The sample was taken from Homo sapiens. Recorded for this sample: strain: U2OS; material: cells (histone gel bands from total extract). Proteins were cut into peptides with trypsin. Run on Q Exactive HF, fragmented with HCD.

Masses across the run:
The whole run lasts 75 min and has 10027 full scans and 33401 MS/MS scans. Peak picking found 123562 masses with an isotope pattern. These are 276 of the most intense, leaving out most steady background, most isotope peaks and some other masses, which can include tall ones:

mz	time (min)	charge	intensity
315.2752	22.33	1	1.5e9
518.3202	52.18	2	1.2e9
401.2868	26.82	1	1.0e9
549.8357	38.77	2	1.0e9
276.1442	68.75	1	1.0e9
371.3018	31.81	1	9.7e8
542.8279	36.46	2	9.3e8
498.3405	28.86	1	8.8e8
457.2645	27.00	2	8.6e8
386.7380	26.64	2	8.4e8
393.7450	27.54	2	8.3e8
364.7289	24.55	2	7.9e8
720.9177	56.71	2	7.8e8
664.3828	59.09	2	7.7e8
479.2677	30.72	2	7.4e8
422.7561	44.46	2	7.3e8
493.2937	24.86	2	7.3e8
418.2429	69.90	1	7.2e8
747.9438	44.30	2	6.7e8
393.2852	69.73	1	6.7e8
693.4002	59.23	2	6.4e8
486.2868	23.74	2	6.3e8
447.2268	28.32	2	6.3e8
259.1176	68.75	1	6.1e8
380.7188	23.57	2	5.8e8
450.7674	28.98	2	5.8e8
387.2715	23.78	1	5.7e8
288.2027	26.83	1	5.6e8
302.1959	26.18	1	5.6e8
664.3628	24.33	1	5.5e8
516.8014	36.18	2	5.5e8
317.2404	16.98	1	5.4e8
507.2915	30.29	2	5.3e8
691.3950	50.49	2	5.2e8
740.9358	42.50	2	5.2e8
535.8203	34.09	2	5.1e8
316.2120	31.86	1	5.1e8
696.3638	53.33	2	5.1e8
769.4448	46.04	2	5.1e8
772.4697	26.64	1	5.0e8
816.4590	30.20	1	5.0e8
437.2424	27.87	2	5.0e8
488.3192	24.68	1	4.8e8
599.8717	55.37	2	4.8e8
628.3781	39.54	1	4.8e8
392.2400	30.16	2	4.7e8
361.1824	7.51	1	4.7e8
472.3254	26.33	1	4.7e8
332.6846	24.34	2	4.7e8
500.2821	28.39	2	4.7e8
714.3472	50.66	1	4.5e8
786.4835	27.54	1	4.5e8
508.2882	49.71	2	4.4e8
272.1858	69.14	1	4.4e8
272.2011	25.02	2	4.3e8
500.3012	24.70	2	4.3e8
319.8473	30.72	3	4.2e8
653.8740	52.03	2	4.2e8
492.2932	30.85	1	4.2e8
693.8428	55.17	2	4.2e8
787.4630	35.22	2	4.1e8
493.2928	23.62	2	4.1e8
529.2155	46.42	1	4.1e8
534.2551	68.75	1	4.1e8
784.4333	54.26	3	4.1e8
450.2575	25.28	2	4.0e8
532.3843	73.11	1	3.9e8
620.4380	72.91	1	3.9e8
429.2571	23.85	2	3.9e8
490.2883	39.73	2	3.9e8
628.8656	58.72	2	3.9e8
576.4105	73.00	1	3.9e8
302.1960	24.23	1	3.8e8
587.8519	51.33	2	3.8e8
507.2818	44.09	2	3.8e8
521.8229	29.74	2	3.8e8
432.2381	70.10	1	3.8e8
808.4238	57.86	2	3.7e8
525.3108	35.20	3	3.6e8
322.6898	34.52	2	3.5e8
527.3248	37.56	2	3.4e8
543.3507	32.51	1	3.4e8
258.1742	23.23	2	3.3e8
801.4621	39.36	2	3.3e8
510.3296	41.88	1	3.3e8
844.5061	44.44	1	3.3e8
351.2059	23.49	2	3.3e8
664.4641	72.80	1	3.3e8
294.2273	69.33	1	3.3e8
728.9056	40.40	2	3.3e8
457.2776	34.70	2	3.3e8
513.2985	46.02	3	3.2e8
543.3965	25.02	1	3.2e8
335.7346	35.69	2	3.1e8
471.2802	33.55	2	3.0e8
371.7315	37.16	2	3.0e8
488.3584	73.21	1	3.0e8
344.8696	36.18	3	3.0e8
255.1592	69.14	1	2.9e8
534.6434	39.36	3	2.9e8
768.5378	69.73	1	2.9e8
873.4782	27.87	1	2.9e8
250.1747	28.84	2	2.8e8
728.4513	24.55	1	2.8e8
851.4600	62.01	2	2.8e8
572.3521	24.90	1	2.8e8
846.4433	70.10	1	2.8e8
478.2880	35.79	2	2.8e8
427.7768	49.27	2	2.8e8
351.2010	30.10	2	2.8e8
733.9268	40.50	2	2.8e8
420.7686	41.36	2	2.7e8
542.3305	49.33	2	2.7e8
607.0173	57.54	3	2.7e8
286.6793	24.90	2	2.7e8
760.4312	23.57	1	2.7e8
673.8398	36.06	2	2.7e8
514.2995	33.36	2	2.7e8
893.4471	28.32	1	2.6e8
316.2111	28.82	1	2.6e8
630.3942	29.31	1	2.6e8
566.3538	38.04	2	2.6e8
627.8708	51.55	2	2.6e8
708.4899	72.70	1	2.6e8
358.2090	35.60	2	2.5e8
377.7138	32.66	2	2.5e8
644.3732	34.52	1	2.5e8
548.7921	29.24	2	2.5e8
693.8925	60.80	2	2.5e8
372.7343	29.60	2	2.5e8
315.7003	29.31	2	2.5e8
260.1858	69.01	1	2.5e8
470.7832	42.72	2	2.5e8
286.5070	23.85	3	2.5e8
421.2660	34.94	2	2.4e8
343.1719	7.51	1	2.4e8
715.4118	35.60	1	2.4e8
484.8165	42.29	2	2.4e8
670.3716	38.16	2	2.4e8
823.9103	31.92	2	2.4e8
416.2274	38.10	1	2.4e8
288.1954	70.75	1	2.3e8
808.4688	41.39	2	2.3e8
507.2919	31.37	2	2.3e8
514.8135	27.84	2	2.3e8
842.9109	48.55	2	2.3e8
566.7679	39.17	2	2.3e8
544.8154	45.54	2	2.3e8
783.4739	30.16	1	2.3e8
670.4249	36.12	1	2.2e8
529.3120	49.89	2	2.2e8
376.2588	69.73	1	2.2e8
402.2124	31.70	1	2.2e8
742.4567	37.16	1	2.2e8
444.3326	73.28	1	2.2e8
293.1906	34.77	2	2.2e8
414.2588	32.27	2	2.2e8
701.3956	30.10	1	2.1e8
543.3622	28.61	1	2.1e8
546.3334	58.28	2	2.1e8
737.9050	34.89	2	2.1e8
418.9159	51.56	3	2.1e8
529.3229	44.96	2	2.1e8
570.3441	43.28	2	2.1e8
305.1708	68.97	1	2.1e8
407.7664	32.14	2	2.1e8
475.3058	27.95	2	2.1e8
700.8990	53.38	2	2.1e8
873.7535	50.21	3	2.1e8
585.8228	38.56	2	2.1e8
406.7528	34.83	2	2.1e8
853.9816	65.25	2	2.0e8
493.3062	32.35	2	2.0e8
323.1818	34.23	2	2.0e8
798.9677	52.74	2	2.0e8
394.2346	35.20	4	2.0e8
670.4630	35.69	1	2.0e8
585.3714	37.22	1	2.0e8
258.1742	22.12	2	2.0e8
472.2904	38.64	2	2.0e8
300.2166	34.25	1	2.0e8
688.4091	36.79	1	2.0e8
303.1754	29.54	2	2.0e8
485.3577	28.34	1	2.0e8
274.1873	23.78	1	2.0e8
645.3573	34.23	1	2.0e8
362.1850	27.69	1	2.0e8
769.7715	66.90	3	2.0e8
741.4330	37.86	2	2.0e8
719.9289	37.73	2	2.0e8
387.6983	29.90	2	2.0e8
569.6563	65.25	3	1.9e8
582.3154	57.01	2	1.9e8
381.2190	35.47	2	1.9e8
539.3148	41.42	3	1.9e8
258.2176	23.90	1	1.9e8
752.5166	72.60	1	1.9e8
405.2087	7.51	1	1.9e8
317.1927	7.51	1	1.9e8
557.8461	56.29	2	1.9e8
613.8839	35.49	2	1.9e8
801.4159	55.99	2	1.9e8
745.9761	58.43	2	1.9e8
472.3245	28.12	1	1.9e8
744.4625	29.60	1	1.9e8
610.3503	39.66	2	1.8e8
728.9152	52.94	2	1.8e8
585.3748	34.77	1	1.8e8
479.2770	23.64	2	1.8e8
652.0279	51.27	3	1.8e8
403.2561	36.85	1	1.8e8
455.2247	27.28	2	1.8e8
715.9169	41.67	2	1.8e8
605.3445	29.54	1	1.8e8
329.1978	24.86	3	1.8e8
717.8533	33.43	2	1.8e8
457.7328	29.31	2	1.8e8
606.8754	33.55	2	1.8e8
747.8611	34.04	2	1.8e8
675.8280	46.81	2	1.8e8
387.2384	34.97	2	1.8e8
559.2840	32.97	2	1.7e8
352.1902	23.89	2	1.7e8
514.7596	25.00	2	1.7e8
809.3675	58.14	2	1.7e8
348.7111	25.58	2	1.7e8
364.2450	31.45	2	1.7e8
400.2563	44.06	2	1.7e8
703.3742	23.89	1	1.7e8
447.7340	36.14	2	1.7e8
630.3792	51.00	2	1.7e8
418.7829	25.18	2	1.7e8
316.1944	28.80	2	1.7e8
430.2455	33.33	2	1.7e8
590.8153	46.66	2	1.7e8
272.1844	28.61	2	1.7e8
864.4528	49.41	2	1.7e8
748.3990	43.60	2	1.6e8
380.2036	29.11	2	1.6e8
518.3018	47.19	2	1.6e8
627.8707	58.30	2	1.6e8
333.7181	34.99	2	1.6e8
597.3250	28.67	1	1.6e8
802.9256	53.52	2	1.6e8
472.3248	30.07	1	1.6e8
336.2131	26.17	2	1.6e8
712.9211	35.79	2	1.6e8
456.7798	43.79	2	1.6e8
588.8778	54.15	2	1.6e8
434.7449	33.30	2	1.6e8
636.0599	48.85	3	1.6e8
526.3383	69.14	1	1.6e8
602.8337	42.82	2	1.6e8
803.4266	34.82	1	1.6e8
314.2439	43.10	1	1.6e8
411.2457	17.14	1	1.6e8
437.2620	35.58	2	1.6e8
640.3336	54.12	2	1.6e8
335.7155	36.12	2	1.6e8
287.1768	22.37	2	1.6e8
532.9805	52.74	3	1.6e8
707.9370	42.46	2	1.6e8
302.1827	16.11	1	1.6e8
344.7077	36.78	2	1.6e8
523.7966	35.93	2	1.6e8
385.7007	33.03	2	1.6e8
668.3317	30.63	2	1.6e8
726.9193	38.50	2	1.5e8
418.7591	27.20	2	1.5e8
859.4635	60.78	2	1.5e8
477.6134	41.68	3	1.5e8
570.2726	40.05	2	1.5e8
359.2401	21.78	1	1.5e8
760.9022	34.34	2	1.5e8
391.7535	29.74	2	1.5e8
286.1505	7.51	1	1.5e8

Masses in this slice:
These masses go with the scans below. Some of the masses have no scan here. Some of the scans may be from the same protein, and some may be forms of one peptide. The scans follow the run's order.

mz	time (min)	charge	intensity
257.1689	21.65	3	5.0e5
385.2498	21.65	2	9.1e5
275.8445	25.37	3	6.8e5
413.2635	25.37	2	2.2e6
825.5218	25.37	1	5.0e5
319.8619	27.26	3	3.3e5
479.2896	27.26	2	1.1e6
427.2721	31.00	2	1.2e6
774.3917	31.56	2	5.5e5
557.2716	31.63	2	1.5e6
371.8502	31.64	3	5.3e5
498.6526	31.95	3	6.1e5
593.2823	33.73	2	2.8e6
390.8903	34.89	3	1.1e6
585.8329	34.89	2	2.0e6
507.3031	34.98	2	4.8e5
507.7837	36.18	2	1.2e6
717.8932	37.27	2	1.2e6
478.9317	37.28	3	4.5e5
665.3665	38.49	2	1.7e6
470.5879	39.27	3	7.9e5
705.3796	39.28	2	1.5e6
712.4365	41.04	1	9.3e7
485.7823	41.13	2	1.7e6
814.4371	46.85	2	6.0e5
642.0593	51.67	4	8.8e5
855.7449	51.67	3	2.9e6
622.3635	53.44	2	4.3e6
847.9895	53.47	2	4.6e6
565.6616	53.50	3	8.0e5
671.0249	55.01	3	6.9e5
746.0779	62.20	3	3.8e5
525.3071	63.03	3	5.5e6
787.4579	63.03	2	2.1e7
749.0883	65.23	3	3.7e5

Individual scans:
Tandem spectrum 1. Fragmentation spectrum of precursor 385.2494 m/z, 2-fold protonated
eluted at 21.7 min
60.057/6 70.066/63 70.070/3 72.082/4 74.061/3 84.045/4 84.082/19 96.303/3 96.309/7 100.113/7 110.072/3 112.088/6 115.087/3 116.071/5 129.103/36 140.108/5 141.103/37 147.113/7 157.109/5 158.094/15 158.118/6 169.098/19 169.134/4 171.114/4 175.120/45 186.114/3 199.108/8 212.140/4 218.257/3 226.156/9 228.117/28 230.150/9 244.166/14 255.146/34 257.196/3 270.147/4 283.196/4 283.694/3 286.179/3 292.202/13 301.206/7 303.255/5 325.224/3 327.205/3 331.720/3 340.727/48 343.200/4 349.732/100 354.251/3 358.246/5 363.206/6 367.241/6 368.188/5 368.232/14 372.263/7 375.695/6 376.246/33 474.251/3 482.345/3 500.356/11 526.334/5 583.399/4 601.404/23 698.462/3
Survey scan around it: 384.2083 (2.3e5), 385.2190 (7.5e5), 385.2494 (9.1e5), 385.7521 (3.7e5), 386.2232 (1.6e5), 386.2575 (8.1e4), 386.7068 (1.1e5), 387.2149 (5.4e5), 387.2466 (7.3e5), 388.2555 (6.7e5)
First choice: APTKKPK
Confidence: very high, 99%
From: Histone H1.0 (H1-0, P07305)
Explained peaks:
m/z 147.113: y1
m/z 244.166: y2
m/z 372.263: y3
m/z 500.356: y4
m/z 601.404: y5
m/z 301.206: y5^2
m/z 698.462: y6
m/z 349.732: y6^2
m/z 169.098: b2
m/z 270.147: b3
m/z 526.334: b5
m/z 129.103: y1-H2O
m/z 226.156: y2-H2O
m/z 354.251: y3-H2O
m/z 482.345: y4-H2O
m/z 583.399: y5-H2O
m/z 292.202: y5-H2O^2
m/z 340.727: y6-H2O^2
m/z 141.103: a2
m/z 376.246: precursor-H2O^2
m/z 171.114: int. PT-CO
m/z 199.108: int. PT
m/z 212.140: int. TK-H2O
m/z 230.150: int. TK
m/z 257.196: int. KK
m/z 327.205: int. PTK
m/z 358.246: int. TKK
m/z 70.066: immonium P
m/z 74.061: immonium T
m/z 84.082: immonium K-NH3

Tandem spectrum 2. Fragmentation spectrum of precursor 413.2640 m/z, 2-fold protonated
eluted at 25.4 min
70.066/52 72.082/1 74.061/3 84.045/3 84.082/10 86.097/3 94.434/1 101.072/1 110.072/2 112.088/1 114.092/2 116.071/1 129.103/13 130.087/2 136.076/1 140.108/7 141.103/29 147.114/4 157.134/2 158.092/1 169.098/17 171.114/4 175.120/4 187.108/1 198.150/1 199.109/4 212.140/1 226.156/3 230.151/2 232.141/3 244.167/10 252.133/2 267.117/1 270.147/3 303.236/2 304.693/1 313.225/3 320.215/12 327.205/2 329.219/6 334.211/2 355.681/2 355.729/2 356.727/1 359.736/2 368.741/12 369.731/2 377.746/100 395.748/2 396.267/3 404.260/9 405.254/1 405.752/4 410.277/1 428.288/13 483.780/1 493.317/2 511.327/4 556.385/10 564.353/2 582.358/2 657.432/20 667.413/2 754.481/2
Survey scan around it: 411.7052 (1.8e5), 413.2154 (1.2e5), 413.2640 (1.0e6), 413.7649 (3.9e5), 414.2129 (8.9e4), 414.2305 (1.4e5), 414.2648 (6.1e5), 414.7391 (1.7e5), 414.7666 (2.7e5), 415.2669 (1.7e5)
Compared with scan 1, this peptide measures about 56.03 Da heavier. Shared peaks include that scan's b2, b3, y1 and y2. Shifted by that mass, divided by the ion's charge: that scan's b5 to 582.358, y3 to 428.288, y4 to 556.385, y5 to 657.432, y5^2 to 329.219.
First choice: APTKK(prop)PK
Confidence: high, 90%
From: Histone H1.0 (H1-0, P07305)
Explained peaks:
m/z 147.114: y1
m/z 244.167: y2
m/z 428.288: y3
m/z 556.385: y4
m/z 657.432: y5
m/z 329.219: y5^2
m/z 754.481: y6
m/z 377.746: y6^2
m/z 169.098: b2
m/z 270.147: b3
m/z 582.358: b5
m/z 129.103: y1-H2O
m/z 130.087: y1-NH3
m/z 226.156: y2-H2O
m/z 410.277: y3-H2O
m/z 320.215: y5-H2O^2
m/z 368.741: y6-H2O^2
m/z 252.133: b3-H2O
m/z 564.353: b5-H2O
m/z 141.103: a2
m/z 404.260: precursor-H2O^2
m/z 171.114: int. PT-CO
m/z 199.109: int. PT
m/z 212.140: int. TK-H2O
m/z 230.151: int. TK
m/z 313.225: int. KK(prop)
m/z 327.205: int. PTK
m/z 511.327: int. PTKK(prop)
m/z 70.066: immonium P
m/z 74.061: immonium T
m/z 84.082: immonium K-NH3

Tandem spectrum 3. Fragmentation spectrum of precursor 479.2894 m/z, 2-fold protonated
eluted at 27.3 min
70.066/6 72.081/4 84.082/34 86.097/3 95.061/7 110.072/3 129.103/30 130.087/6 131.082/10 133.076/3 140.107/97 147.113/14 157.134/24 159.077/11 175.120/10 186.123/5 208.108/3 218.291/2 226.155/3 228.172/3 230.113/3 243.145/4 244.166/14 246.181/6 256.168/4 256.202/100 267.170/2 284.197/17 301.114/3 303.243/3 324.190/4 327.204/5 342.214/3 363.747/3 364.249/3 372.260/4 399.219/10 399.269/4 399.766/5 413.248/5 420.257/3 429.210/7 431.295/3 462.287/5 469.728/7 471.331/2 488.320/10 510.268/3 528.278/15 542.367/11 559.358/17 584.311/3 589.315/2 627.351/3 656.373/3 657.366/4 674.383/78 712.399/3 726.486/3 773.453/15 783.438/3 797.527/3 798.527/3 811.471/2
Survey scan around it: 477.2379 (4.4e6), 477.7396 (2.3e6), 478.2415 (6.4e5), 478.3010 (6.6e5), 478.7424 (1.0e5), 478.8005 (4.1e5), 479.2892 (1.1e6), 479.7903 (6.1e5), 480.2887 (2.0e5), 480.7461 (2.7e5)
First choice: K(prop)VDAGGKVK
Confidence: high, 85%
From: Large ribosomal subunit protein eL6 (RPL6, Q02878)
Explained peaks:
m/z 147.113: y1
m/z 246.181: y2
m/z 431.295: y4
m/z 488.320: y5
m/z 559.358: y6
m/z 674.383: y7
m/z 773.453: y8
m/z 284.197: b2
m/z 712.399: b7
m/z 811.471: b8
m/z 129.103: y1-H2O
m/z 130.087: y1-NH3
m/z 228.172: y2-H2O
m/z 656.373: y7-H2O
m/z 267.170: b2-NH3
m/z 157.134: a1
m/z 256.202: a2
m/z 186.123: int. GK
m/z 243.145: int. GGK
m/z 301.114: int. DAGG
m/z 342.214: int. GGKV
m/z 72.081: immonium V
m/z 84.082: immonium K-NH3

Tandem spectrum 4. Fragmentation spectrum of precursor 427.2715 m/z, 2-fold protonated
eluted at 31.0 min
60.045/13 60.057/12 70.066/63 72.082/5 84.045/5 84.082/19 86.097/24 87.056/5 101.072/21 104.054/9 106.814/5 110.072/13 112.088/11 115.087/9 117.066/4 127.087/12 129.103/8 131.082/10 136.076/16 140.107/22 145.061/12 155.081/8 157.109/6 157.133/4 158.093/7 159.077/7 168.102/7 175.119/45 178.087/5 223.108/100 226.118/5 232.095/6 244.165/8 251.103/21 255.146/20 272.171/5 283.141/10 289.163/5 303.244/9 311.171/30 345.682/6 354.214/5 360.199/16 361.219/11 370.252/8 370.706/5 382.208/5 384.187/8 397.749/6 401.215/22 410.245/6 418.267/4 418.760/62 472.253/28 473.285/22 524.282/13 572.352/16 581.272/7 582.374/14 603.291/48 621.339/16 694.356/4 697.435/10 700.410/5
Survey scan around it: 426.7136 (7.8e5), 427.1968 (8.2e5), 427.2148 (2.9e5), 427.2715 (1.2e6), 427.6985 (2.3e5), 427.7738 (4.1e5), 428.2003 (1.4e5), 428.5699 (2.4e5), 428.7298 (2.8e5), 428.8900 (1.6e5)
First choice: RGAALLPR
Confidence: very low, 35%
Next best: RTVPKPR (very low, 10%)
Another sequence also explains some of the peaks.
Explained peaks, assuming the first:
m/z 175.119: y1
m/z 272.171: y2
m/z 697.435: y7
m/z 582.374: b6
m/z 157.109: y1-H2O
m/z 158.093: y1-NH3
m/z 255.146: y2-NH3
m/z 418.267: precursor-H2O^2
m/z 418.760: precursor-NH3^2
m/z 70.066: immonium P
m/z 86.097: immonium L/I
m/z 112.088: immonium R-NH3

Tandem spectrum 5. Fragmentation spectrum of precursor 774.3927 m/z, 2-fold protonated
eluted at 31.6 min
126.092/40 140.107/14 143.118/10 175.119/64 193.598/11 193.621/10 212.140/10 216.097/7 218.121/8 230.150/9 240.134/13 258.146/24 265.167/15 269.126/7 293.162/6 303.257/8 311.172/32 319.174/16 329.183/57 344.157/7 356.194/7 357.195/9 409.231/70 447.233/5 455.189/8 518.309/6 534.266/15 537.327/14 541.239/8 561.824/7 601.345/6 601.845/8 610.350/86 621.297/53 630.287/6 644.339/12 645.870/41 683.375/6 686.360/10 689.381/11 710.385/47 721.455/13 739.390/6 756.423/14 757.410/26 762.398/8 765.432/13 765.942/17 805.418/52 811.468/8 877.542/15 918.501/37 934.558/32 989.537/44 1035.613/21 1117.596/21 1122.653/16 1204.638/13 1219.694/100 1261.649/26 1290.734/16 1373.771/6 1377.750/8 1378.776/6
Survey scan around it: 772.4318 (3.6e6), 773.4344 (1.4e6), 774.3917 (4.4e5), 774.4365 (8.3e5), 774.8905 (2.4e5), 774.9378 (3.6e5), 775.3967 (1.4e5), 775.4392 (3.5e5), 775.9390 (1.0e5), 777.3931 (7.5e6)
First choice: ASQGSQALK(prop)SSQGSR
Confidence: high, 90%
From: Uncharacterized protein C1orf198 (C1orf198, Q9H425)
Explained peaks:
m/z 175.119: y1
m/z 319.174: y3
m/z 447.233: y4
m/z 534.266: y5
m/z 621.297: y6
m/z 805.418: y7
m/z 918.501: y8
m/z 989.537: y9
m/z 1117.596: y10
m/z 1204.638: y11
m/z 1261.649: y12
m/z 344.157: b4
m/z 630.287: b7
m/z 686.360: y13-H2O^2
m/z 269.126: b3-H2O
m/z 541.239: b6-H2O

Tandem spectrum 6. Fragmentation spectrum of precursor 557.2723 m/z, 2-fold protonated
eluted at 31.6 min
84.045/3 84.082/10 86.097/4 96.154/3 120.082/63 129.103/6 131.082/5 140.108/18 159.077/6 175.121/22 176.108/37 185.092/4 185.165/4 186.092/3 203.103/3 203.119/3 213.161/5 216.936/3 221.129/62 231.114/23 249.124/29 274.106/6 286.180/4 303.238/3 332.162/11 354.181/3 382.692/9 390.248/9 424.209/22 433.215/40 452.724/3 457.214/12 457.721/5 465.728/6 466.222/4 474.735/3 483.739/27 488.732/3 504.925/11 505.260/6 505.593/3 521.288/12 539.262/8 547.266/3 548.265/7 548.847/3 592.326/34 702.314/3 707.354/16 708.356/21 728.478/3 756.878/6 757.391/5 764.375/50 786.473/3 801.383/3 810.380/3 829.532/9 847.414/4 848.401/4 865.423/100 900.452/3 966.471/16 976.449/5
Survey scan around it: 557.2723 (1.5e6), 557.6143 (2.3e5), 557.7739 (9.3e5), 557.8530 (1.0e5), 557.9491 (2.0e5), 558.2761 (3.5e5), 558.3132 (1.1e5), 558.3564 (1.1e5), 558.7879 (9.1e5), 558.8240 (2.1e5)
First choice: FTTGDAMSKR
Confidence: very high, 99%
From: Coactosin-like protein (COTL1, Q14019)
Explained peaks:
m/z 175.121: y1
m/z 390.248: y3
m/z 521.288: y4
m/z 592.326: y5
m/z 707.354: y6
m/z 354.181: y6^2
m/z 764.375: y7
m/z 382.692: y7^2
m/z 865.423: y8
m/z 433.215: y8^2
m/z 966.471: y9
m/z 483.739: y9^2
m/z 249.124: b2
m/z 847.414: y8-H2O
m/z 848.401: y8-NH3
m/z 424.209: y8-H2O^2
m/z 474.735: y9-H2O^2
m/z 231.114: b2-H2O
m/z 332.162: b3-H2O
m/z 221.129: a2
m/z 548.265: precursor-H2O^2
m/z 131.082: int. TG-CO
m/z 159.077: int. TG
m/z 185.092: int. TT-H2O
m/z 203.103: int. TT
m/z 274.106: int. TGD
m/z 84.082: immonium K-NH3
m/z 120.082: immonium F

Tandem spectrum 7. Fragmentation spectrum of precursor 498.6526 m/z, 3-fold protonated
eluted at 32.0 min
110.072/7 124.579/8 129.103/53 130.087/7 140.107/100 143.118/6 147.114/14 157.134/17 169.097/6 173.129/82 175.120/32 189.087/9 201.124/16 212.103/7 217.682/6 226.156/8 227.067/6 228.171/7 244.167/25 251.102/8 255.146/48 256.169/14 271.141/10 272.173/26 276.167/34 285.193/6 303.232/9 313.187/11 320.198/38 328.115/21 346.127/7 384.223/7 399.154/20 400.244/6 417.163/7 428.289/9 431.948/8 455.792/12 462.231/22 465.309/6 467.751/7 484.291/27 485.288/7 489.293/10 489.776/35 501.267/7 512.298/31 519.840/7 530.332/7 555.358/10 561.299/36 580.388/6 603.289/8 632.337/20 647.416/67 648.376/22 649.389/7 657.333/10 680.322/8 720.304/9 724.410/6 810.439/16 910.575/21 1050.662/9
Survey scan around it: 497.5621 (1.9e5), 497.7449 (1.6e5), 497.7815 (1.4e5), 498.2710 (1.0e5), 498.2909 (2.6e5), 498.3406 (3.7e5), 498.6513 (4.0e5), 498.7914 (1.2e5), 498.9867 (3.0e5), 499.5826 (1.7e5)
First choice: TVK(prop)AKPVK(prop)ASKPK
Confidence: moderate, 65%
Next best: TVK(prop)AKPVKASK(prop)PK (very low, 25%)
The doubt is over which residue is modified.
From: Histone H1.0 (H1-0, P07305)
Explained peaks, assuming the first:
m/z 147.114: y1
m/z 244.167: y2
m/z 530.332: y5
m/z 910.575: y8
m/z 455.792: y8^2
m/z 519.840: y9^2
m/z 555.358: y10^2
m/z 647.416: y11^2
m/z 431.948: y11^3
m/z 201.124: b2
m/z 129.103: y1-H2O
m/z 130.087: y1-NH3
m/z 226.156: y2-H2O
m/z 173.129: a2
m/z 313.187: int. SKP

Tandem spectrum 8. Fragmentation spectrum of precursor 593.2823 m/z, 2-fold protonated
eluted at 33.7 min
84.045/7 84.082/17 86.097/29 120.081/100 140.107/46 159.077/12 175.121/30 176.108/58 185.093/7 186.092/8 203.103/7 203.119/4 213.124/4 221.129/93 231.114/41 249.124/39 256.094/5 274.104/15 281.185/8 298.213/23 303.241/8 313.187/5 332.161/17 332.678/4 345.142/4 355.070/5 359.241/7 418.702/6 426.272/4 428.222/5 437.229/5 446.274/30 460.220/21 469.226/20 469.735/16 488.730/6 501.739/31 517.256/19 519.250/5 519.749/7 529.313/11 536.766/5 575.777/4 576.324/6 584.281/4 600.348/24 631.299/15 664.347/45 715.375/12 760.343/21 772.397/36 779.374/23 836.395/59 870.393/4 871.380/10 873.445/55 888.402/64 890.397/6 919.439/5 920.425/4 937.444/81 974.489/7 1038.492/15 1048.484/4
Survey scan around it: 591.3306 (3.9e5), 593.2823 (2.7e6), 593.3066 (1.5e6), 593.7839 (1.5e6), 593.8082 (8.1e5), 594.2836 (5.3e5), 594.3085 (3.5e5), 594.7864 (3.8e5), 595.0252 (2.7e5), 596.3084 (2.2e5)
Relative to scan 6, the neutral mass is about 72.02 Da heavier. Shared peaks include that scan's b2 and y1. Shifted by that mass, divided by the ion's charge: scan 6's y5 to 664.347, y6 to 779.374, y7 to 836.395, y7^2 to 418.702, y8 to 937.444.
First choice: FTTGDAM(ox)SK(prop)R
Confidence: high, 90%
From: Coactosin-like protein (COTL1, Q14019)
Explained peaks:
m/z 175.121: y1
m/z 359.241: y2
m/z 446.274: y3
m/z 664.347: y5
m/z 332.678: y5^2
m/z 779.374: y6
m/z 836.395: y7
m/z 418.702: y7^2
m/z 937.444: y8
m/z 469.226: y8^2
m/z 1038.492: y9
m/z 519.749: y9^2
m/z 249.124: b2
m/z 529.313: y4-CH4SO
m/z 600.348: y5-CH4SO
m/z 715.375: y6-CH4SO
m/z 772.397: y7-CH4SO
m/z 873.445: y8-CH4SO
m/z 919.439: y8-H2O
m/z 920.425: y8-NH3
m/z 437.229: y8-CH4SO^2
m/z 460.220: y8-H2O^2
m/z 974.489: y9-CH4SO
m/z 231.114: b2-H2O
m/z 332.161: b3-H2O
m/z 221.129: a2
m/z 584.281: precursor-H2O^2
m/z 159.077: int. TG
m/z 185.093: int. TT-H2O
m/z 203.103: int. TT
m/z 256.094: int. TGD-H2O
m/z 274.104: int. TGD
m/z 345.142: int. TGDA
m/z 120.081: immonium F

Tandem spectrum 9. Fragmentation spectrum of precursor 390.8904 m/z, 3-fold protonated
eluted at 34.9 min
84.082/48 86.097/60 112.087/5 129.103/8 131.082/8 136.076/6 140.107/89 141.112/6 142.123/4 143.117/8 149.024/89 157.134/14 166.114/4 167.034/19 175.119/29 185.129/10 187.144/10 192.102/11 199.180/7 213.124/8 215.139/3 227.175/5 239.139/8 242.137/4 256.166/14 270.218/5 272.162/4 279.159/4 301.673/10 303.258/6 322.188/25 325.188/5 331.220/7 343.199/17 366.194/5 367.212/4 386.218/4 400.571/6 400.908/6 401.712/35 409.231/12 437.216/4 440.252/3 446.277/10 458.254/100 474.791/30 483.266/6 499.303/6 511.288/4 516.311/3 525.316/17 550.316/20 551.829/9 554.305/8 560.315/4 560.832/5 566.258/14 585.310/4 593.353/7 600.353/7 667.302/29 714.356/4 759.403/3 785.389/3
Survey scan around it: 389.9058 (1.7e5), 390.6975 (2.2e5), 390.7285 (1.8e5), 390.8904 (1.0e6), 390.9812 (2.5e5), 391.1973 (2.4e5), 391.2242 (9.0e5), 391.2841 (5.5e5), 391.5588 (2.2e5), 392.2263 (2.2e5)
First choice: AK(prop)LAEAAERR
Confidence: high, 90%
From: Small VCP/p97-interacting protein (SVIP, Q8NHG7)
Explained peaks:
m/z 175.119: y1
m/z 331.220: y2
m/z 166.114: y2^2
m/z 301.673: y5^2
m/z 366.194: y6^2
m/z 401.712: y7^2
m/z 458.254: y8^2
m/z 550.316: y9^2
m/z 367.212: y9^3
m/z 256.166: b2
m/z 185.129: b3^2
m/z 585.310: y5-NH3
m/z 714.356: y6-NH3
m/z 785.389: y7-NH3
m/z 239.139: b2-NH3
m/z 86.097: immonium L/I
m/z 112.087: immonium R-NH3

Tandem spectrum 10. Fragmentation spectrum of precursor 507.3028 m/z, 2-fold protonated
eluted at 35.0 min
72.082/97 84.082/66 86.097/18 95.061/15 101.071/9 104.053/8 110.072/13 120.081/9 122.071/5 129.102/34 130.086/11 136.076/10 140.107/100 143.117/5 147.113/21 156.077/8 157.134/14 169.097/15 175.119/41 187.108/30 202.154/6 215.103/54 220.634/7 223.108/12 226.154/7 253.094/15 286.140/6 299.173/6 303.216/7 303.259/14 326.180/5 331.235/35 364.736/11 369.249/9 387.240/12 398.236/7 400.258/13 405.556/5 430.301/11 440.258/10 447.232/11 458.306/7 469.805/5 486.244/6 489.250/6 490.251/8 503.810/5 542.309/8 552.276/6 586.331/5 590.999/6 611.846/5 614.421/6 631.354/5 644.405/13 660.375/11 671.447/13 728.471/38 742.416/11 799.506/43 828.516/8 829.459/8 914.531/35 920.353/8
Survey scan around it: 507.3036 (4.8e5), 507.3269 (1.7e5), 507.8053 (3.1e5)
First choice: VDAGGK(prop)VK(prop)K
Confidence: high, 90%
From: Large ribosomal subunit protein eL6 (RPL6, Q02878)
Explained peaks:
m/z 147.113: y1
m/z 331.235: y2
m/z 430.301: y3
m/z 614.421: y4
m/z 671.447: y5
m/z 728.471: y6
m/z 364.736: y6^2
m/z 799.506: y7
m/z 400.258: y7^2
m/z 914.531: y8
m/z 215.103: b2
m/z 286.140: b3
m/z 129.102: y1-H2O
m/z 130.086: y1-NH3
m/z 187.108: a2
m/z 299.173: int. GGK(prop)
m/z 72.082: immonium V
m/z 84.082: immonium K-NH3

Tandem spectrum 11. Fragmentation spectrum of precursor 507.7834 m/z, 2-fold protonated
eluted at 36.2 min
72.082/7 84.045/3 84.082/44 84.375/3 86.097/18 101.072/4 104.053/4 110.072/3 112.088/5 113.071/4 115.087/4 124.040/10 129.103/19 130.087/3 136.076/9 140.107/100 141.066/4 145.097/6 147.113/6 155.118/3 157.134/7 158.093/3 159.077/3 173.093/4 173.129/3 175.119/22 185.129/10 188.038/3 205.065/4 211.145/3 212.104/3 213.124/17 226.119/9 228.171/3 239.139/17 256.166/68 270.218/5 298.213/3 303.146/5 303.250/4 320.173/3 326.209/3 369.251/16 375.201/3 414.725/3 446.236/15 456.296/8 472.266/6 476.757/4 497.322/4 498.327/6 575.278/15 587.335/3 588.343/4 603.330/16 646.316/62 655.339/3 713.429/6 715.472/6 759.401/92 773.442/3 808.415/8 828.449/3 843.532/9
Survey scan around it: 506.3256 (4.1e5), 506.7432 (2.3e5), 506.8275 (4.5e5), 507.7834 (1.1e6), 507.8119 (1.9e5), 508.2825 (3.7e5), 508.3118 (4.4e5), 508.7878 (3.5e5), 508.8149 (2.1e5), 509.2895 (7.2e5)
Against scan 9, the neutral mass is about 156.10 Da lighter. The peaks in common include scan 9's b2 and y1. Moved by the same mass, divided by the ion's charge: that scan's y9^2 to 472.266 (y8^2 here).
First choice: AK(prop)LAEAAER
Confidence: high, 90%
From: Small VCP/p97-interacting protein (SVIP, Q8NHG7)
Explained peaks:
m/z 175.119: y1
m/z 375.201: y3
m/z 446.236: y4
m/z 575.278: y5
m/z 646.316: y6
m/z 759.401: y7
m/z 472.266: y8^2
m/z 256.166: b2
m/z 369.251: b3
m/z 158.093: y1-NH3
m/z 239.139: b2-NH3
m/z 228.171: a2
m/z 157.134: int. LA-CO
m/z 185.129: int. LA
m/z 270.218: int. K(prop)L-CO
m/z 298.213: int. K(prop)L
m/z 84.045: immonium E-H2O
m/z 86.097: immonium L/I
m/z 112.088: immonium R-NH3

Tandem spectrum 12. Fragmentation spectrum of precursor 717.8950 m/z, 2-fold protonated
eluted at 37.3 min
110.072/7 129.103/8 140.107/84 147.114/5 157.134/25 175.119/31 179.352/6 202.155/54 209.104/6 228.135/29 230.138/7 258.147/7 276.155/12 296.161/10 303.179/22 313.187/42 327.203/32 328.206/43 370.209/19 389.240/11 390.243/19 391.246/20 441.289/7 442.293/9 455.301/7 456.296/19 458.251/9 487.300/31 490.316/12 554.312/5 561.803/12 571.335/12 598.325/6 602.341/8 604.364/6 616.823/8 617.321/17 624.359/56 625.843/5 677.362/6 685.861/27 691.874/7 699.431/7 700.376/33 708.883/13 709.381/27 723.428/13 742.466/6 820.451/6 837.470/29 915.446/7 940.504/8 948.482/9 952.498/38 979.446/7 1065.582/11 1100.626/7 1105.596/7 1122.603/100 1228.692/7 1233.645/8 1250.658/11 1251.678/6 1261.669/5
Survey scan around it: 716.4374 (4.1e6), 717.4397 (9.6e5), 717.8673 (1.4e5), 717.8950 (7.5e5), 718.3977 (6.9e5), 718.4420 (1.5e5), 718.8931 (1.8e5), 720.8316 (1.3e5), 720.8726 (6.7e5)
First choice: K(prop)QGLDNVHK(prop)QR
Confidence: high, 85%
From: Kinesin light chain 1 (KLC1, Q07866)
Explained peaks:
m/z 175.119: y1
m/z 303.179: y2
m/z 487.300: y3
m/z 624.359: y4
m/z 723.428: y5
m/z 837.470: y6
m/z 952.498: y7
m/z 1065.582: y8
m/z 1122.603: y9
m/z 561.803: y9^2
m/z 1250.658: y10
m/z 313.187: b2
m/z 370.209: b3
m/z 598.325: b5
m/z 820.451: y6-NH3
m/z 1233.645: y10-NH3
m/z 616.823: y10-H2O^2
m/z 617.321: y10-NH3^2
m/z 296.161: b2-NH3
m/z 157.134: a1
m/z 708.883: precursor-H2O^2
m/z 709.381: precursor-NH3^2
m/z 110.072: immonium H

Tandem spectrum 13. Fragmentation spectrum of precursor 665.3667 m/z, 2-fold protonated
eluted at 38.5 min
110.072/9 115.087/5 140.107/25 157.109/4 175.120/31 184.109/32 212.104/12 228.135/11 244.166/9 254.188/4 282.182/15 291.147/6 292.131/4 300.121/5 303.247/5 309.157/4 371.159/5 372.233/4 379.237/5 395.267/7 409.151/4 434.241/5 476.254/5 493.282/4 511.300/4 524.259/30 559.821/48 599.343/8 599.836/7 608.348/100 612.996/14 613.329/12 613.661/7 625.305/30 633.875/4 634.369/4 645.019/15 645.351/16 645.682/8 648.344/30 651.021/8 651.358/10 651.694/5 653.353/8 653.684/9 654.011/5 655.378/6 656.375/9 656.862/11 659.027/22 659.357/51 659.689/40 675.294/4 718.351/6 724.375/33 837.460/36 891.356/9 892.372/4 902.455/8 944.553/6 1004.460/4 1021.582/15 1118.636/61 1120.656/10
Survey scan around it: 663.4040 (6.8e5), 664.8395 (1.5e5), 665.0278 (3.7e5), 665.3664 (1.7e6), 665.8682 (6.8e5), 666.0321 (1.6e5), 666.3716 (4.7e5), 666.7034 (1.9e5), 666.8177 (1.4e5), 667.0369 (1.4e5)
First choice: NPPK(prop)LVTPHDR
Confidence: high, 90%
From: SHC-transforming protein 1 (SHC1, P29353)
Explained peaks:
m/z 175.120: y1
m/z 524.259: y4
m/z 625.305: y5
m/z 724.375: y6
m/z 837.460: y7
m/z 1021.582: y8
m/z 511.300: y8^2
m/z 1118.636: y9
m/z 559.821: y9^2
m/z 608.348: y10^2
m/z 212.104: b2
m/z 309.157: b3
m/z 493.282: b4
m/z 157.109: y1-H2O
m/z 599.343: y10-H2O^2
m/z 599.836: y10-NH3^2
m/z 291.147: b3-H2O
m/z 292.131: b3-NH3
m/z 476.254: b4-NH3
m/z 184.109: a2
m/z 656.862: precursor-NH3^2
m/z 254.188: int. PK(prop)-CO
m/z 282.182: int. PK(prop)
m/z 379.237: int. PPK(prop)
m/z 395.267: int. PK(prop)L
m/z 110.072: immonium H

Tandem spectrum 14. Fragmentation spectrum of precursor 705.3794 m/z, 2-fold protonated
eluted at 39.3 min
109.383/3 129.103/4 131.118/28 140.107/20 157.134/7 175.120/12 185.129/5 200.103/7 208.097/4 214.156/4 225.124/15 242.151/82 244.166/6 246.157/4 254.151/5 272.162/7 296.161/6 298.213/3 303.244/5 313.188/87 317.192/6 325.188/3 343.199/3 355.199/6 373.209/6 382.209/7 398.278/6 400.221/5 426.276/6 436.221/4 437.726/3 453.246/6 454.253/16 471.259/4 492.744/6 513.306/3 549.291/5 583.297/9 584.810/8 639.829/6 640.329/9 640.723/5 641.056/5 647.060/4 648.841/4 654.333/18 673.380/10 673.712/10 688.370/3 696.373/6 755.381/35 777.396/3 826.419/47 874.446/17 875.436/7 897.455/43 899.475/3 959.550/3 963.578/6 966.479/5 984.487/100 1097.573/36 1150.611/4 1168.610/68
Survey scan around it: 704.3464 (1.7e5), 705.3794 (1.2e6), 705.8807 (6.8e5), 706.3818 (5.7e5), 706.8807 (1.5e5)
First choice: LQALSAATAEHAAR
Confidence: very high, 99%
From: Ras association domain-containing protein 7 (RASSF7, Q02833)
Explained peaks:
m/z 175.120: y1
m/z 246.157: y2
m/z 317.192: y3
m/z 454.253: y4
m/z 583.297: y5
m/z 654.333: y6
m/z 755.381: y7
m/z 826.419: y8
m/z 897.455: y9
m/z 984.487: y10
m/z 492.744: y10^2
m/z 1097.573: y11
m/z 549.291: y11^2
m/z 1168.610: y12
m/z 584.810: y12^2
m/z 648.841: y13^2
m/z 242.151: b2
m/z 313.188: b3
m/z 426.276: b4
m/z 513.306: b5
m/z 966.479: y10-H2O
m/z 639.829: y13-H2O^2
m/z 640.329: y13-NH3^2
m/z 225.124: b2-NH3
m/z 296.161: b3-NH3
m/z 214.156: a2
m/z 398.278: a4
m/z 696.373: precursor-H2O^2
m/z 157.134: int. AL-CO
m/z 185.129: int. AL
m/z 200.103: int. QA
m/z 254.151: int. ALS-H2O
m/z 272.162: int. ALS
m/z 343.199: int. ALSA
m/z 400.221: int. QALS

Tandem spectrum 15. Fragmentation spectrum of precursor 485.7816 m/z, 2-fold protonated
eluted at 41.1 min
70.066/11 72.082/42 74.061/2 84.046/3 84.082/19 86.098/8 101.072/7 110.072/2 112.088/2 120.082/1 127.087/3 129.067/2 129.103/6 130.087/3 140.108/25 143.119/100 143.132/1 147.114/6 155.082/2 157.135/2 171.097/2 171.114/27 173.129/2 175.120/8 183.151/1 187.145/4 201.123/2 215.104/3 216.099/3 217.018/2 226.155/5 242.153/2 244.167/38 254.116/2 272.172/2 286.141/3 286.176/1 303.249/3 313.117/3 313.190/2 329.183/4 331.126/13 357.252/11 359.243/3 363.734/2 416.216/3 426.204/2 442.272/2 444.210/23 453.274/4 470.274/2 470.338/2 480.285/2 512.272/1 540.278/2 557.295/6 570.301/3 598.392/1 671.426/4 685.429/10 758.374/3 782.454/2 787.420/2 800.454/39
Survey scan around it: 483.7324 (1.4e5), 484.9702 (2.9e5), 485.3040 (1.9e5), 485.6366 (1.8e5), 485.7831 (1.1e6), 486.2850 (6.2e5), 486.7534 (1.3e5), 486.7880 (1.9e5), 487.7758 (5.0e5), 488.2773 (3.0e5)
First choice: AVDSQILPK
Confidence: very high, 99%
From: Large ribosomal subunit protein eL6 (RPL6, Q02878)
Explained peaks:
m/z 147.114: y1
m/z 244.167: y2
m/z 357.252: y3
m/z 470.338: y4
m/z 598.392: y5
m/z 685.429: y6
m/z 800.454: y7
m/z 171.114: b2
m/z 286.141: b3
m/z 129.103: y1-H2O
m/z 130.087: y1-NH3
m/z 226.155: y2-H2O
m/z 143.119: a2
m/z 215.104: int. VD
m/z 216.099: int. SQ
m/z 242.153: int. QI
m/z 313.117: int. DSQ-H2O
m/z 329.183: int. SQI
m/z 331.126: int. DSQ
m/z 442.272: int. SQIL
m/z 444.210: int. DSQI
m/z 70.066: immonium P
m/z 72.082: immonium V
m/z 84.046: immonium Q-NH3
m/z 84.082: immonium K-NH3
m/z 86.098: immonium L/I
m/z 101.072: immonium Q

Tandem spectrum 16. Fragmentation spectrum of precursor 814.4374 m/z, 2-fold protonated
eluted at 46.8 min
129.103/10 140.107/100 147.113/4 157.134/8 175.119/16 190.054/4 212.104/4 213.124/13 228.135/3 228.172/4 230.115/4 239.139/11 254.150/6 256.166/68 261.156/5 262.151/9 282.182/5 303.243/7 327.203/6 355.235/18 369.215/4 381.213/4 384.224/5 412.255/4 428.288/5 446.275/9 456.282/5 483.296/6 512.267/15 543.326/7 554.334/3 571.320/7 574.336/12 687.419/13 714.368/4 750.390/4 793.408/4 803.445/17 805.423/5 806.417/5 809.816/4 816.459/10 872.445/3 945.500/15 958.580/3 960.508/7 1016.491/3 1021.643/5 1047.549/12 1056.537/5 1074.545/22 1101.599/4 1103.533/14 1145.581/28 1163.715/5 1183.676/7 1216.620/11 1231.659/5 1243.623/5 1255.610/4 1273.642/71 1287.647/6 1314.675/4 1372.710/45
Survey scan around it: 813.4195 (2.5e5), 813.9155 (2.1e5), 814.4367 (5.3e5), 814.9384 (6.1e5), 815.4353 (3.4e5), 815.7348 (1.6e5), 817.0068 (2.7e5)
First choice: AK(prop)VGAAEEELQK(prop)SR
Confidence: high, 90%
From: Ribosome-binding protein 1 (RRBP1, Q9P2E9)
Explained peaks:
m/z 175.119: y1
m/z 262.151: y2
m/z 446.275: y3
m/z 574.336: y4
m/z 687.419: y5
m/z 816.459: y6
m/z 945.500: y7
m/z 1074.545: y8
m/z 1145.581: y9
m/z 1216.620: y10
m/z 1273.642: y11
m/z 1372.710: y12
m/z 256.166: b2
m/z 355.235: b3
m/z 412.255: b4
m/z 483.296: b5
m/z 554.334: b6
m/z 1056.537: y8-H2O
m/z 239.139: b2-NH3
m/z 228.172: a2
m/z 228.135: int. VGA

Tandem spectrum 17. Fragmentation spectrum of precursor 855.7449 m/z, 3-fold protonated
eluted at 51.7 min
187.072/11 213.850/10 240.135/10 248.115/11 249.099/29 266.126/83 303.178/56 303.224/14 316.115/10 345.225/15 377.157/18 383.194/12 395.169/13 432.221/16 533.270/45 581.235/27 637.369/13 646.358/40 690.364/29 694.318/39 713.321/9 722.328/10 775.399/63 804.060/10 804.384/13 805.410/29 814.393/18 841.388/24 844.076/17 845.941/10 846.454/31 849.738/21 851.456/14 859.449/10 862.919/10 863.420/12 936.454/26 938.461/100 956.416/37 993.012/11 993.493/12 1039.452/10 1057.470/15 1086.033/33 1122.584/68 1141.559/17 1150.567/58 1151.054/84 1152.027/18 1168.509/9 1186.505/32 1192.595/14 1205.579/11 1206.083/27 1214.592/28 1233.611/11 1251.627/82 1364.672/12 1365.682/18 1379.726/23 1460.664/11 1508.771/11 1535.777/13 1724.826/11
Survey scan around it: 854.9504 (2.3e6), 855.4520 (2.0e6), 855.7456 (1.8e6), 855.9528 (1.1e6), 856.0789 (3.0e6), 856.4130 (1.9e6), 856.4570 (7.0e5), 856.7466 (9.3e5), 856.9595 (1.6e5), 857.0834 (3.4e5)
First choice: HQEGEIFDTEKEK(prop)YEITEQR
Confidence: high, 90%
From: Large ribosomal subunit protein eL6 (RPL6, Q02878)
Explained peaks:
m/z 303.178: y2
m/z 432.221: y3
m/z 533.270: y4
m/z 646.358: y5
m/z 775.399: y6
m/z 938.461: y7
m/z 1122.584: y8
m/z 1251.627: y9
m/z 1379.726: y10
m/z 690.364: y10^2
m/z 1508.771: y11
m/z 805.410: y12^2
m/z 1724.826: y13
m/z 862.919: y13^2
m/z 936.454: y14^2
m/z 993.012: y15^2
m/z 1086.033: y17^2
m/z 1150.567: y18^2
m/z 1214.592: y19^2
m/z 266.126: b2
m/z 395.169: b3
m/z 581.235: b5
m/z 694.318: b6
m/z 841.388: b7
m/z 956.416: b8
m/z 1057.470: b9
m/z 1186.505: b10
m/z 722.328: b12^2
m/z 814.393: b13^2
m/z 1233.611: y9-H2O
m/z 1141.559: y18-H2O^2
m/z 1205.579: y19-H2O^2
m/z 1206.083: y19-NH3^2
m/z 248.115: b2-H2O
m/z 249.099: b2-NH3
m/z 377.157: b3-H2O
m/z 1039.452: b9-H2O
m/z 713.321: b12-H2O^2
m/z 849.738: precursor-H2O^3
m/z 187.072: int. EG
m/z 316.115: int. EGE
m/z 863.420: y13^2+i

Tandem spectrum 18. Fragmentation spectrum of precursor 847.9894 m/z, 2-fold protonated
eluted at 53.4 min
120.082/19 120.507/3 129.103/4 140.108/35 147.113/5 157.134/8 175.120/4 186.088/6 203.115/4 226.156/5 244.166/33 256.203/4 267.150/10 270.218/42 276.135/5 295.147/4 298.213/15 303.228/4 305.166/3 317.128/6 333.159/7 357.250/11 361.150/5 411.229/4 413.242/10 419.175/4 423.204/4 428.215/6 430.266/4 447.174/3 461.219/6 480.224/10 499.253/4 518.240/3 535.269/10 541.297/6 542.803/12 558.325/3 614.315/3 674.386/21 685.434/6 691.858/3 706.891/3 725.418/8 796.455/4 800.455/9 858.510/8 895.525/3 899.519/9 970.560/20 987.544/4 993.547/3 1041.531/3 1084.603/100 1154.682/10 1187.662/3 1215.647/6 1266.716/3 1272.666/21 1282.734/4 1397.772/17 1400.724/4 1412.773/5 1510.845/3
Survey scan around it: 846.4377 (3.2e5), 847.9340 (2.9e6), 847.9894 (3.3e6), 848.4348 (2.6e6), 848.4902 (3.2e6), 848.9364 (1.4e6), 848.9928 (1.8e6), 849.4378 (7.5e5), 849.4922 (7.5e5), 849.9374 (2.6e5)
Against scan 15, the neutral mass is about 724.42 Da heavier. Recurring here: that scan's y1, y2, y3, y6 and y7. Moved by the same mass: scan 15's b2 to 895.525 (b7 here).
First choice: K(prop)IDQK(prop)AVDSQILPK
Confidence: high, 90%
From: Large ribosomal subunit protein eL6 (RPL6, Q02878)
Explained peaks:
m/z 147.113: y1
m/z 244.166: y2
m/z 357.250: y3
m/z 685.434: y6
m/z 800.455: y7
m/z 899.519: y8
m/z 970.560: y9
m/z 1154.682: y10
m/z 1282.734: y11
m/z 1397.772: y12
m/z 1510.845: y13
m/z 298.213: b2
m/z 413.242: b3
m/z 541.297: b4
m/z 725.418: b5
m/z 796.455: b6
m/z 895.525: b7
m/z 129.103: y1-H2O
m/z 226.156: y2-H2O
m/z 157.134: a1
m/z 270.218: a2
m/z 428.215: int. DQK(prop)
m/z 499.253: int. DQK(prop)A

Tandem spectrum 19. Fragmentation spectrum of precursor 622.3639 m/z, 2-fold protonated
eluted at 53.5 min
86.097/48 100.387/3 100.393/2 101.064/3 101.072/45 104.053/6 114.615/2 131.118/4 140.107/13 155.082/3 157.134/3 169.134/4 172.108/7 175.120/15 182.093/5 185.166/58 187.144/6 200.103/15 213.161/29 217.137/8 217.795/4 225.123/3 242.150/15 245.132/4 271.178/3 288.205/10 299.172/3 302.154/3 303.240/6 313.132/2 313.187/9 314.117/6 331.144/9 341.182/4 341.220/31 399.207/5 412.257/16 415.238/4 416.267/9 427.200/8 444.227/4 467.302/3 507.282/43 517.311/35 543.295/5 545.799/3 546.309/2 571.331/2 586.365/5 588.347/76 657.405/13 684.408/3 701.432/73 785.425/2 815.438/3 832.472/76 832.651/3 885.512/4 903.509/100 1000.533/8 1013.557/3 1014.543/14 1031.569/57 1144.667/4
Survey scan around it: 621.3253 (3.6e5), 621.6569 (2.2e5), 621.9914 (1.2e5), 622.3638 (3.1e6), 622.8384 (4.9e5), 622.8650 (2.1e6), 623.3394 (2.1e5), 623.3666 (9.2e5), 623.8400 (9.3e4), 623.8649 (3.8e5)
First choice: VLQAMLATQLR
Confidence: very high, 99%
From: Glypican-1 (GPC1, P35052)
Explained peaks:
m/z 175.120: y1
m/z 288.205: y2
m/z 416.267: y3
m/z 517.311: y4
m/z 588.347: y5
m/z 701.432: y6
m/z 832.472: y7
m/z 903.509: y8
m/z 1031.569: y9
m/z 1144.667: y10
m/z 213.161: b2
m/z 341.220: b3
m/z 412.257: b4
m/z 543.295: b5
m/z 271.178: y2-NH3
m/z 684.408: y6-NH3
m/z 815.438: y7-NH3
m/z 1013.557: y9-H2O
m/z 1014.543: y9-NH3
m/z 507.282: y9-H2O^2
m/z 185.166: a2
m/z 172.108: int. QA-CO
m/z 200.103: int. QA
m/z 217.137: int. ML-CO
m/z 242.150: int. LQ
m/z 245.132: int. ML
m/z 313.187: int. LQA
m/z 331.144: int. QAM
m/z 444.227: int. LQAM
m/z 86.097: immonium L/I
m/z 101.072: immonium Q
m/z 104.053: immonium M

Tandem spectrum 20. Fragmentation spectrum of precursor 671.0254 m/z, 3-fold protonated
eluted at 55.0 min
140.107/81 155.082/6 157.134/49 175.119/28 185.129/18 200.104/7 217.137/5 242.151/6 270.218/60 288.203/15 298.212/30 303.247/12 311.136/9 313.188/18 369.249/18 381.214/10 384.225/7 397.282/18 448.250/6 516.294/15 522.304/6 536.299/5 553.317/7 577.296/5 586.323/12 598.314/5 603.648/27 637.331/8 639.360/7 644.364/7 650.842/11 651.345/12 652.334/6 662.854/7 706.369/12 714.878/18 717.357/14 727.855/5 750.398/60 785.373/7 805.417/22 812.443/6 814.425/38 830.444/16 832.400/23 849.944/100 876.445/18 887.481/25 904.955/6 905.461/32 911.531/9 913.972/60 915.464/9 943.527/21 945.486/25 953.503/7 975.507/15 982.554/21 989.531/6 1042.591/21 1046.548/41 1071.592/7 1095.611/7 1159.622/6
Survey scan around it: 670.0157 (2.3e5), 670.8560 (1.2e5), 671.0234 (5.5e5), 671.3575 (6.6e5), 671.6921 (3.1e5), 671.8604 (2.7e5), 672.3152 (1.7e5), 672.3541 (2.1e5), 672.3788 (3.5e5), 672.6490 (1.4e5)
First choice: ALQAQAQELEELNRELR
Confidence: very high, 99%
From: Ras association domain-containing protein 7 (RASSF7, Q02833)
Explained peaks:
m/z 175.119: y1
m/z 288.203: y2
m/z 586.323: y9^2
m/z 650.842: y10^2
m/z 714.878: y11^2
m/z 750.398: y12^2
m/z 814.425: y13^2
m/z 849.944: y14^2
m/z 913.972: y15^2
m/z 185.129: b2
m/z 313.188: b3
m/z 384.225: b4
m/z 953.503: b9
m/z 706.369: y11-NH3^2
m/z 805.417: y13-H2O^2
m/z 905.461: y15-NH3^2
m/z 157.134: a2
m/z 200.104: int. QA
m/z 242.151: int. LQ
m/z 651.345: y10^2+i

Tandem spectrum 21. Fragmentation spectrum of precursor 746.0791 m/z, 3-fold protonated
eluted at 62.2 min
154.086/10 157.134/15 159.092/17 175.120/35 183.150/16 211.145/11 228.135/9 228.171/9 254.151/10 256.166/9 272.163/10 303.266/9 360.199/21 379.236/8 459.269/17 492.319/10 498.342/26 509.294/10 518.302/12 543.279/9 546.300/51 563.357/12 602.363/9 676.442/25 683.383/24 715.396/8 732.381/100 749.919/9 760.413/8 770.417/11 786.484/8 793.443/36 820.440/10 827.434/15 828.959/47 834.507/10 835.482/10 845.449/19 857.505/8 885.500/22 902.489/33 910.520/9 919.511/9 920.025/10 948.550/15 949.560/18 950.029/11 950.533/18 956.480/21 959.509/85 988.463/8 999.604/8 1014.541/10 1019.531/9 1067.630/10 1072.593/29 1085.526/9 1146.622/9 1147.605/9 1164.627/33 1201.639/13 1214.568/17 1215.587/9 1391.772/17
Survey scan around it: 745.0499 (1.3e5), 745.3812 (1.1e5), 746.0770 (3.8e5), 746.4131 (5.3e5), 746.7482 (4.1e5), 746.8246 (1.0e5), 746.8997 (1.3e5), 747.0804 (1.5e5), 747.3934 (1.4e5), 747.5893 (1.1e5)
First choice: IPPAIK(prop)SANSELGGIWSVGQR
Confidence: high, 90%
From: COP9 signalosome complex subunit 8 (COPS8, Q99627)
Explained peaks:
m/z 175.120: y1
m/z 360.199: y3
m/z 459.269: y4
m/z 546.300: y5
m/z 732.381: y6
m/z 902.489: y8
m/z 959.509: y9
m/z 1072.593: y10
m/z 1201.639: y11
m/z 211.145: b2
m/z 379.236: b4
m/z 492.319: b5
m/z 676.442: b6
m/z 834.507: b8
m/z 948.550: b9
m/z 518.302: b10^2
m/z 1164.627: b11
m/z 1391.772: b14
m/z 509.294: b10-H2O^2
m/z 1146.622: b11-H2O
m/z 1147.605: b11-NH3
m/z 183.150: a2
m/z 228.135: int. LGG
m/z 254.151: int. K(prop)S-H2O
m/z 272.163: int. K(prop)S
m/z 563.357: int. PPAIK(prop)
m/z 159.092: immonium W
m/z 949.560: b9+i

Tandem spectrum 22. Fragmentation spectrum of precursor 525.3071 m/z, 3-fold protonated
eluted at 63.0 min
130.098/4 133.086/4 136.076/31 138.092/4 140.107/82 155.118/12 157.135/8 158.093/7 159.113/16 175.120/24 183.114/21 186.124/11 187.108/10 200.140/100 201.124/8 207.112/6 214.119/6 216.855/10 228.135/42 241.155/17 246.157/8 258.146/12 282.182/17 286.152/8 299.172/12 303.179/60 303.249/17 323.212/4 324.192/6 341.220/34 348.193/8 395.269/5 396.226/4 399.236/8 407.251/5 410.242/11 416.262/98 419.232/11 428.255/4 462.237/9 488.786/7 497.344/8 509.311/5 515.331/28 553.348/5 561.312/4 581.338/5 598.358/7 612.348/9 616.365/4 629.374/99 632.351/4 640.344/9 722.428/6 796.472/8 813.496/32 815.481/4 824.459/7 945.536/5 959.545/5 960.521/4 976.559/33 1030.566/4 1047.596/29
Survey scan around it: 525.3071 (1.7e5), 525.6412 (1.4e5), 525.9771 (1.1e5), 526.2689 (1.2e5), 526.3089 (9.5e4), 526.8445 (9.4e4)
First choice: NLLSVAYK(prop)NVIGAR
Confidence: high, 90%
From: 14-3-3 protein epsilon (YWHAE, P62258)
Explained peaks:
m/z 175.120: y1
m/z 246.157: y2
m/z 303.179: y3
m/z 416.262: y4
m/z 515.331: y5
m/z 629.374: y6
m/z 813.496: y7
m/z 407.251: y7^2
m/z 976.559: y8
m/z 488.786: y8^2
m/z 1047.596: y9
m/z 228.135: b2
m/z 341.220: b3
m/z 428.255: b4
m/z 598.358: b6
m/z 945.536: b8
m/z 158.093: y1-NH3
m/z 286.152: y3-NH3
m/z 399.236: y4-NH3
m/z 612.348: y6-NH3
m/z 796.472: y7-NH3
m/z 1030.566: y9-NH3
m/z 323.212: b3-H2O
m/z 324.192: b3-NH3
m/z 410.242: b4-H2O
m/z 509.311: b5-H2O
m/z 200.140: a2
m/z 159.113: int. SV-CO
m/z 183.114: int. LS-H2O
m/z 186.124: int. NV-CO
m/z 187.108: int. SV
m/z 201.124: int. LS
m/z 214.119: int. NV
m/z 258.146: int. SVA
m/z 299.172: int. K(prop)N
m/z 348.193: int. YK(prop)
m/z 419.232: int. AYK(prop)
m/z 462.237: int. YK(prop)N
m/z 136.076: immonium Y

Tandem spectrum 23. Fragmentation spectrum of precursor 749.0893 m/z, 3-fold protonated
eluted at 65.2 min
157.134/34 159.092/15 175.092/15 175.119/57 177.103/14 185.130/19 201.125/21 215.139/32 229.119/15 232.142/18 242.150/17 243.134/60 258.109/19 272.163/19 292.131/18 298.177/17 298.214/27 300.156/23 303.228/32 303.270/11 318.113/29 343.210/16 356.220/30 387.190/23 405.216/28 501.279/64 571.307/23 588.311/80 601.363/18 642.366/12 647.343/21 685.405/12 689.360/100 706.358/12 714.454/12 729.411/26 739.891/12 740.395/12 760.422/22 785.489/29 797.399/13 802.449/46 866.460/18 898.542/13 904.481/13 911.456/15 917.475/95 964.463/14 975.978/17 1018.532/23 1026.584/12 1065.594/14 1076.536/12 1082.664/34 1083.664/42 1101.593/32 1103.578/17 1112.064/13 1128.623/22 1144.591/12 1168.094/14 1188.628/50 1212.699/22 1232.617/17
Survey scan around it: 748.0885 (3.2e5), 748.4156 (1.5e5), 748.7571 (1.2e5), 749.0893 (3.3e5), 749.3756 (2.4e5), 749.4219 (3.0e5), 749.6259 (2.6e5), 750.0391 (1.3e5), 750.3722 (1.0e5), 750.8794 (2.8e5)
First choice: IELYQILK(prop)SK(prop)DLTSPTQR
Confidence: high, 90%
From: Transforming growth factor beta-2 proprotein (TGFB2, P61812)
Explained peaks:
m/z 175.119: y1
m/z 501.279: y4
m/z 588.311: y5
m/z 689.360: y6
m/z 802.449: y7
m/z 917.475: y8
m/z 1101.593: y9
m/z 1188.628: y10
m/z 243.134: b2
m/z 356.220: b3
m/z 647.343: b5
m/z 760.422: b6
m/z 215.139: a2
m/z 201.125: int. DL-CO
m/z 229.119: int. DL
m/z 242.150: int. QI
m/z 272.163: int. K(prop)S
m/z 292.131: int. YQ
m/z 298.214: int. LK(prop)
m/z 300.156: int. K(prop)D
m/z 387.190: int. SK(prop)D
m/z 405.216: int. LYQ
m/z 571.307: int. K(prop)SK(prop)D

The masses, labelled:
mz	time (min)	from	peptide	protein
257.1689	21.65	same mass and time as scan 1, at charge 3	APTKKPK	H1-0
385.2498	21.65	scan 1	APTKKPK	H1-0
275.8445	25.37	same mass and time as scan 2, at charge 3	APTKK(prop)PK	H1-0
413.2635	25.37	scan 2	APTKK(prop)PK	H1-0
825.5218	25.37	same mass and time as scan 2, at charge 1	APTKK(prop)PK	H1-0
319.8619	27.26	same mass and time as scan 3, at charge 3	K(prop)VDAGGKVK	RPL6
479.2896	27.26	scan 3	K(prop)VDAGGKVK	RPL6
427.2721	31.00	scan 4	RGAALLPR (only a guess)	-
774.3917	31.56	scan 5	ASQGSQALK(prop)SSQGSR	C1orf198
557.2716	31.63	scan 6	FTTGDAMSKR	COTL1
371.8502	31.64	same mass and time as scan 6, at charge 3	FTTGDAMSKR	COTL1
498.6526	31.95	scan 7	TVK(prop)AKPVK(prop)ASKPK (site uncertain)	H1-0
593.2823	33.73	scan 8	FTTGDAM(ox)SK(prop)R	COTL1
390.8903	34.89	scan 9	AK(prop)LAEAAERR	SVIP
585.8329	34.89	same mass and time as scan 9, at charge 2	AK(prop)LAEAAERR	SVIP
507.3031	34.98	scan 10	VDAGGK(prop)VK(prop)K	RPL6
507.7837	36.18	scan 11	AK(prop)LAEAAER	SVIP
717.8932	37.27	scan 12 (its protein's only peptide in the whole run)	K(prop)QGLDNVHK(prop)QR	KLC1 (rests on one peptide)
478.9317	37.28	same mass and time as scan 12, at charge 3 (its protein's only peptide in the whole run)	K(prop)QGLDNVHK(prop)QR	KLC1 (rests on one peptide)
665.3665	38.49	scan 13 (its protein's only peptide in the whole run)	NPPK(prop)LVTPHDR	SHC1 (rests on one peptide)
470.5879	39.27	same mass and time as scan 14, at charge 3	LQALSAATAEHAAR	RASSF7
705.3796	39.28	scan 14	LQALSAATAEHAAR	RASSF7
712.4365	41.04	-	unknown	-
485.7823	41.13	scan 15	AVDSQILPK	RPL6
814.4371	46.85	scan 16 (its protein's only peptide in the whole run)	AK(prop)VGAAEEELQK(prop)SR	RRBP1 (rests on one peptide)
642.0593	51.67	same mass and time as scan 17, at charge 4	HQEGEIFDTEKEK(prop)YEITEQR	RPL6
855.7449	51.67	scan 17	HQEGEIFDTEKEK(prop)YEITEQR	RPL6
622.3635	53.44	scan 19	VLQAMLATQLR	GPC1
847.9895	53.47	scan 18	K(prop)IDQK(prop)AVDSQILPK	RPL6
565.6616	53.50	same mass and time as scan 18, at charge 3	K(prop)IDQK(prop)AVDSQILPK	RPL6
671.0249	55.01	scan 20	ALQAQAQELEELNRELR	RASSF7
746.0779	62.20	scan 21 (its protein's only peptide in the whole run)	IPPAIK(prop)SANSELGGIWSVGQR	COPS8 (rests on one peptide)
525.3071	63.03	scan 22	NLLSVAYK(prop)NVIGAR	YWHAE
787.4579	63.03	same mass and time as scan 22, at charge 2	NLLSVAYK(prop)NVIGAR	YWHAE
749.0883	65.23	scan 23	IELYQILK(prop)SK(prop)DLTSPTQR	TGFB2

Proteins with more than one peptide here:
- Scans 1, 2 and 7: 2 peptides of Histone H1.0 (H1-0, P07305). These scans cover residues 133-139 and 162-174 of its 194 residues.
- Scans 3, 10, 15, 17 and 18: 5 peptides of Large ribosomal subunit protein eL6 (RPL6, Q02878). These scans cover residues 20-29 and 227-260 of its 288 residues.
- Scans 9 and 11: 2 peptides of Small VCP/p97-interacting protein (SVIP, Q8NHG7). These scans cover residues 23-32 of its 77 residues.
- Scans 14 and 20: 2 peptides of Ras association domain-containing protein 7 (RASSF7, Q02833). These scans cover residues 193-206 and 272-288 of its 373 residues.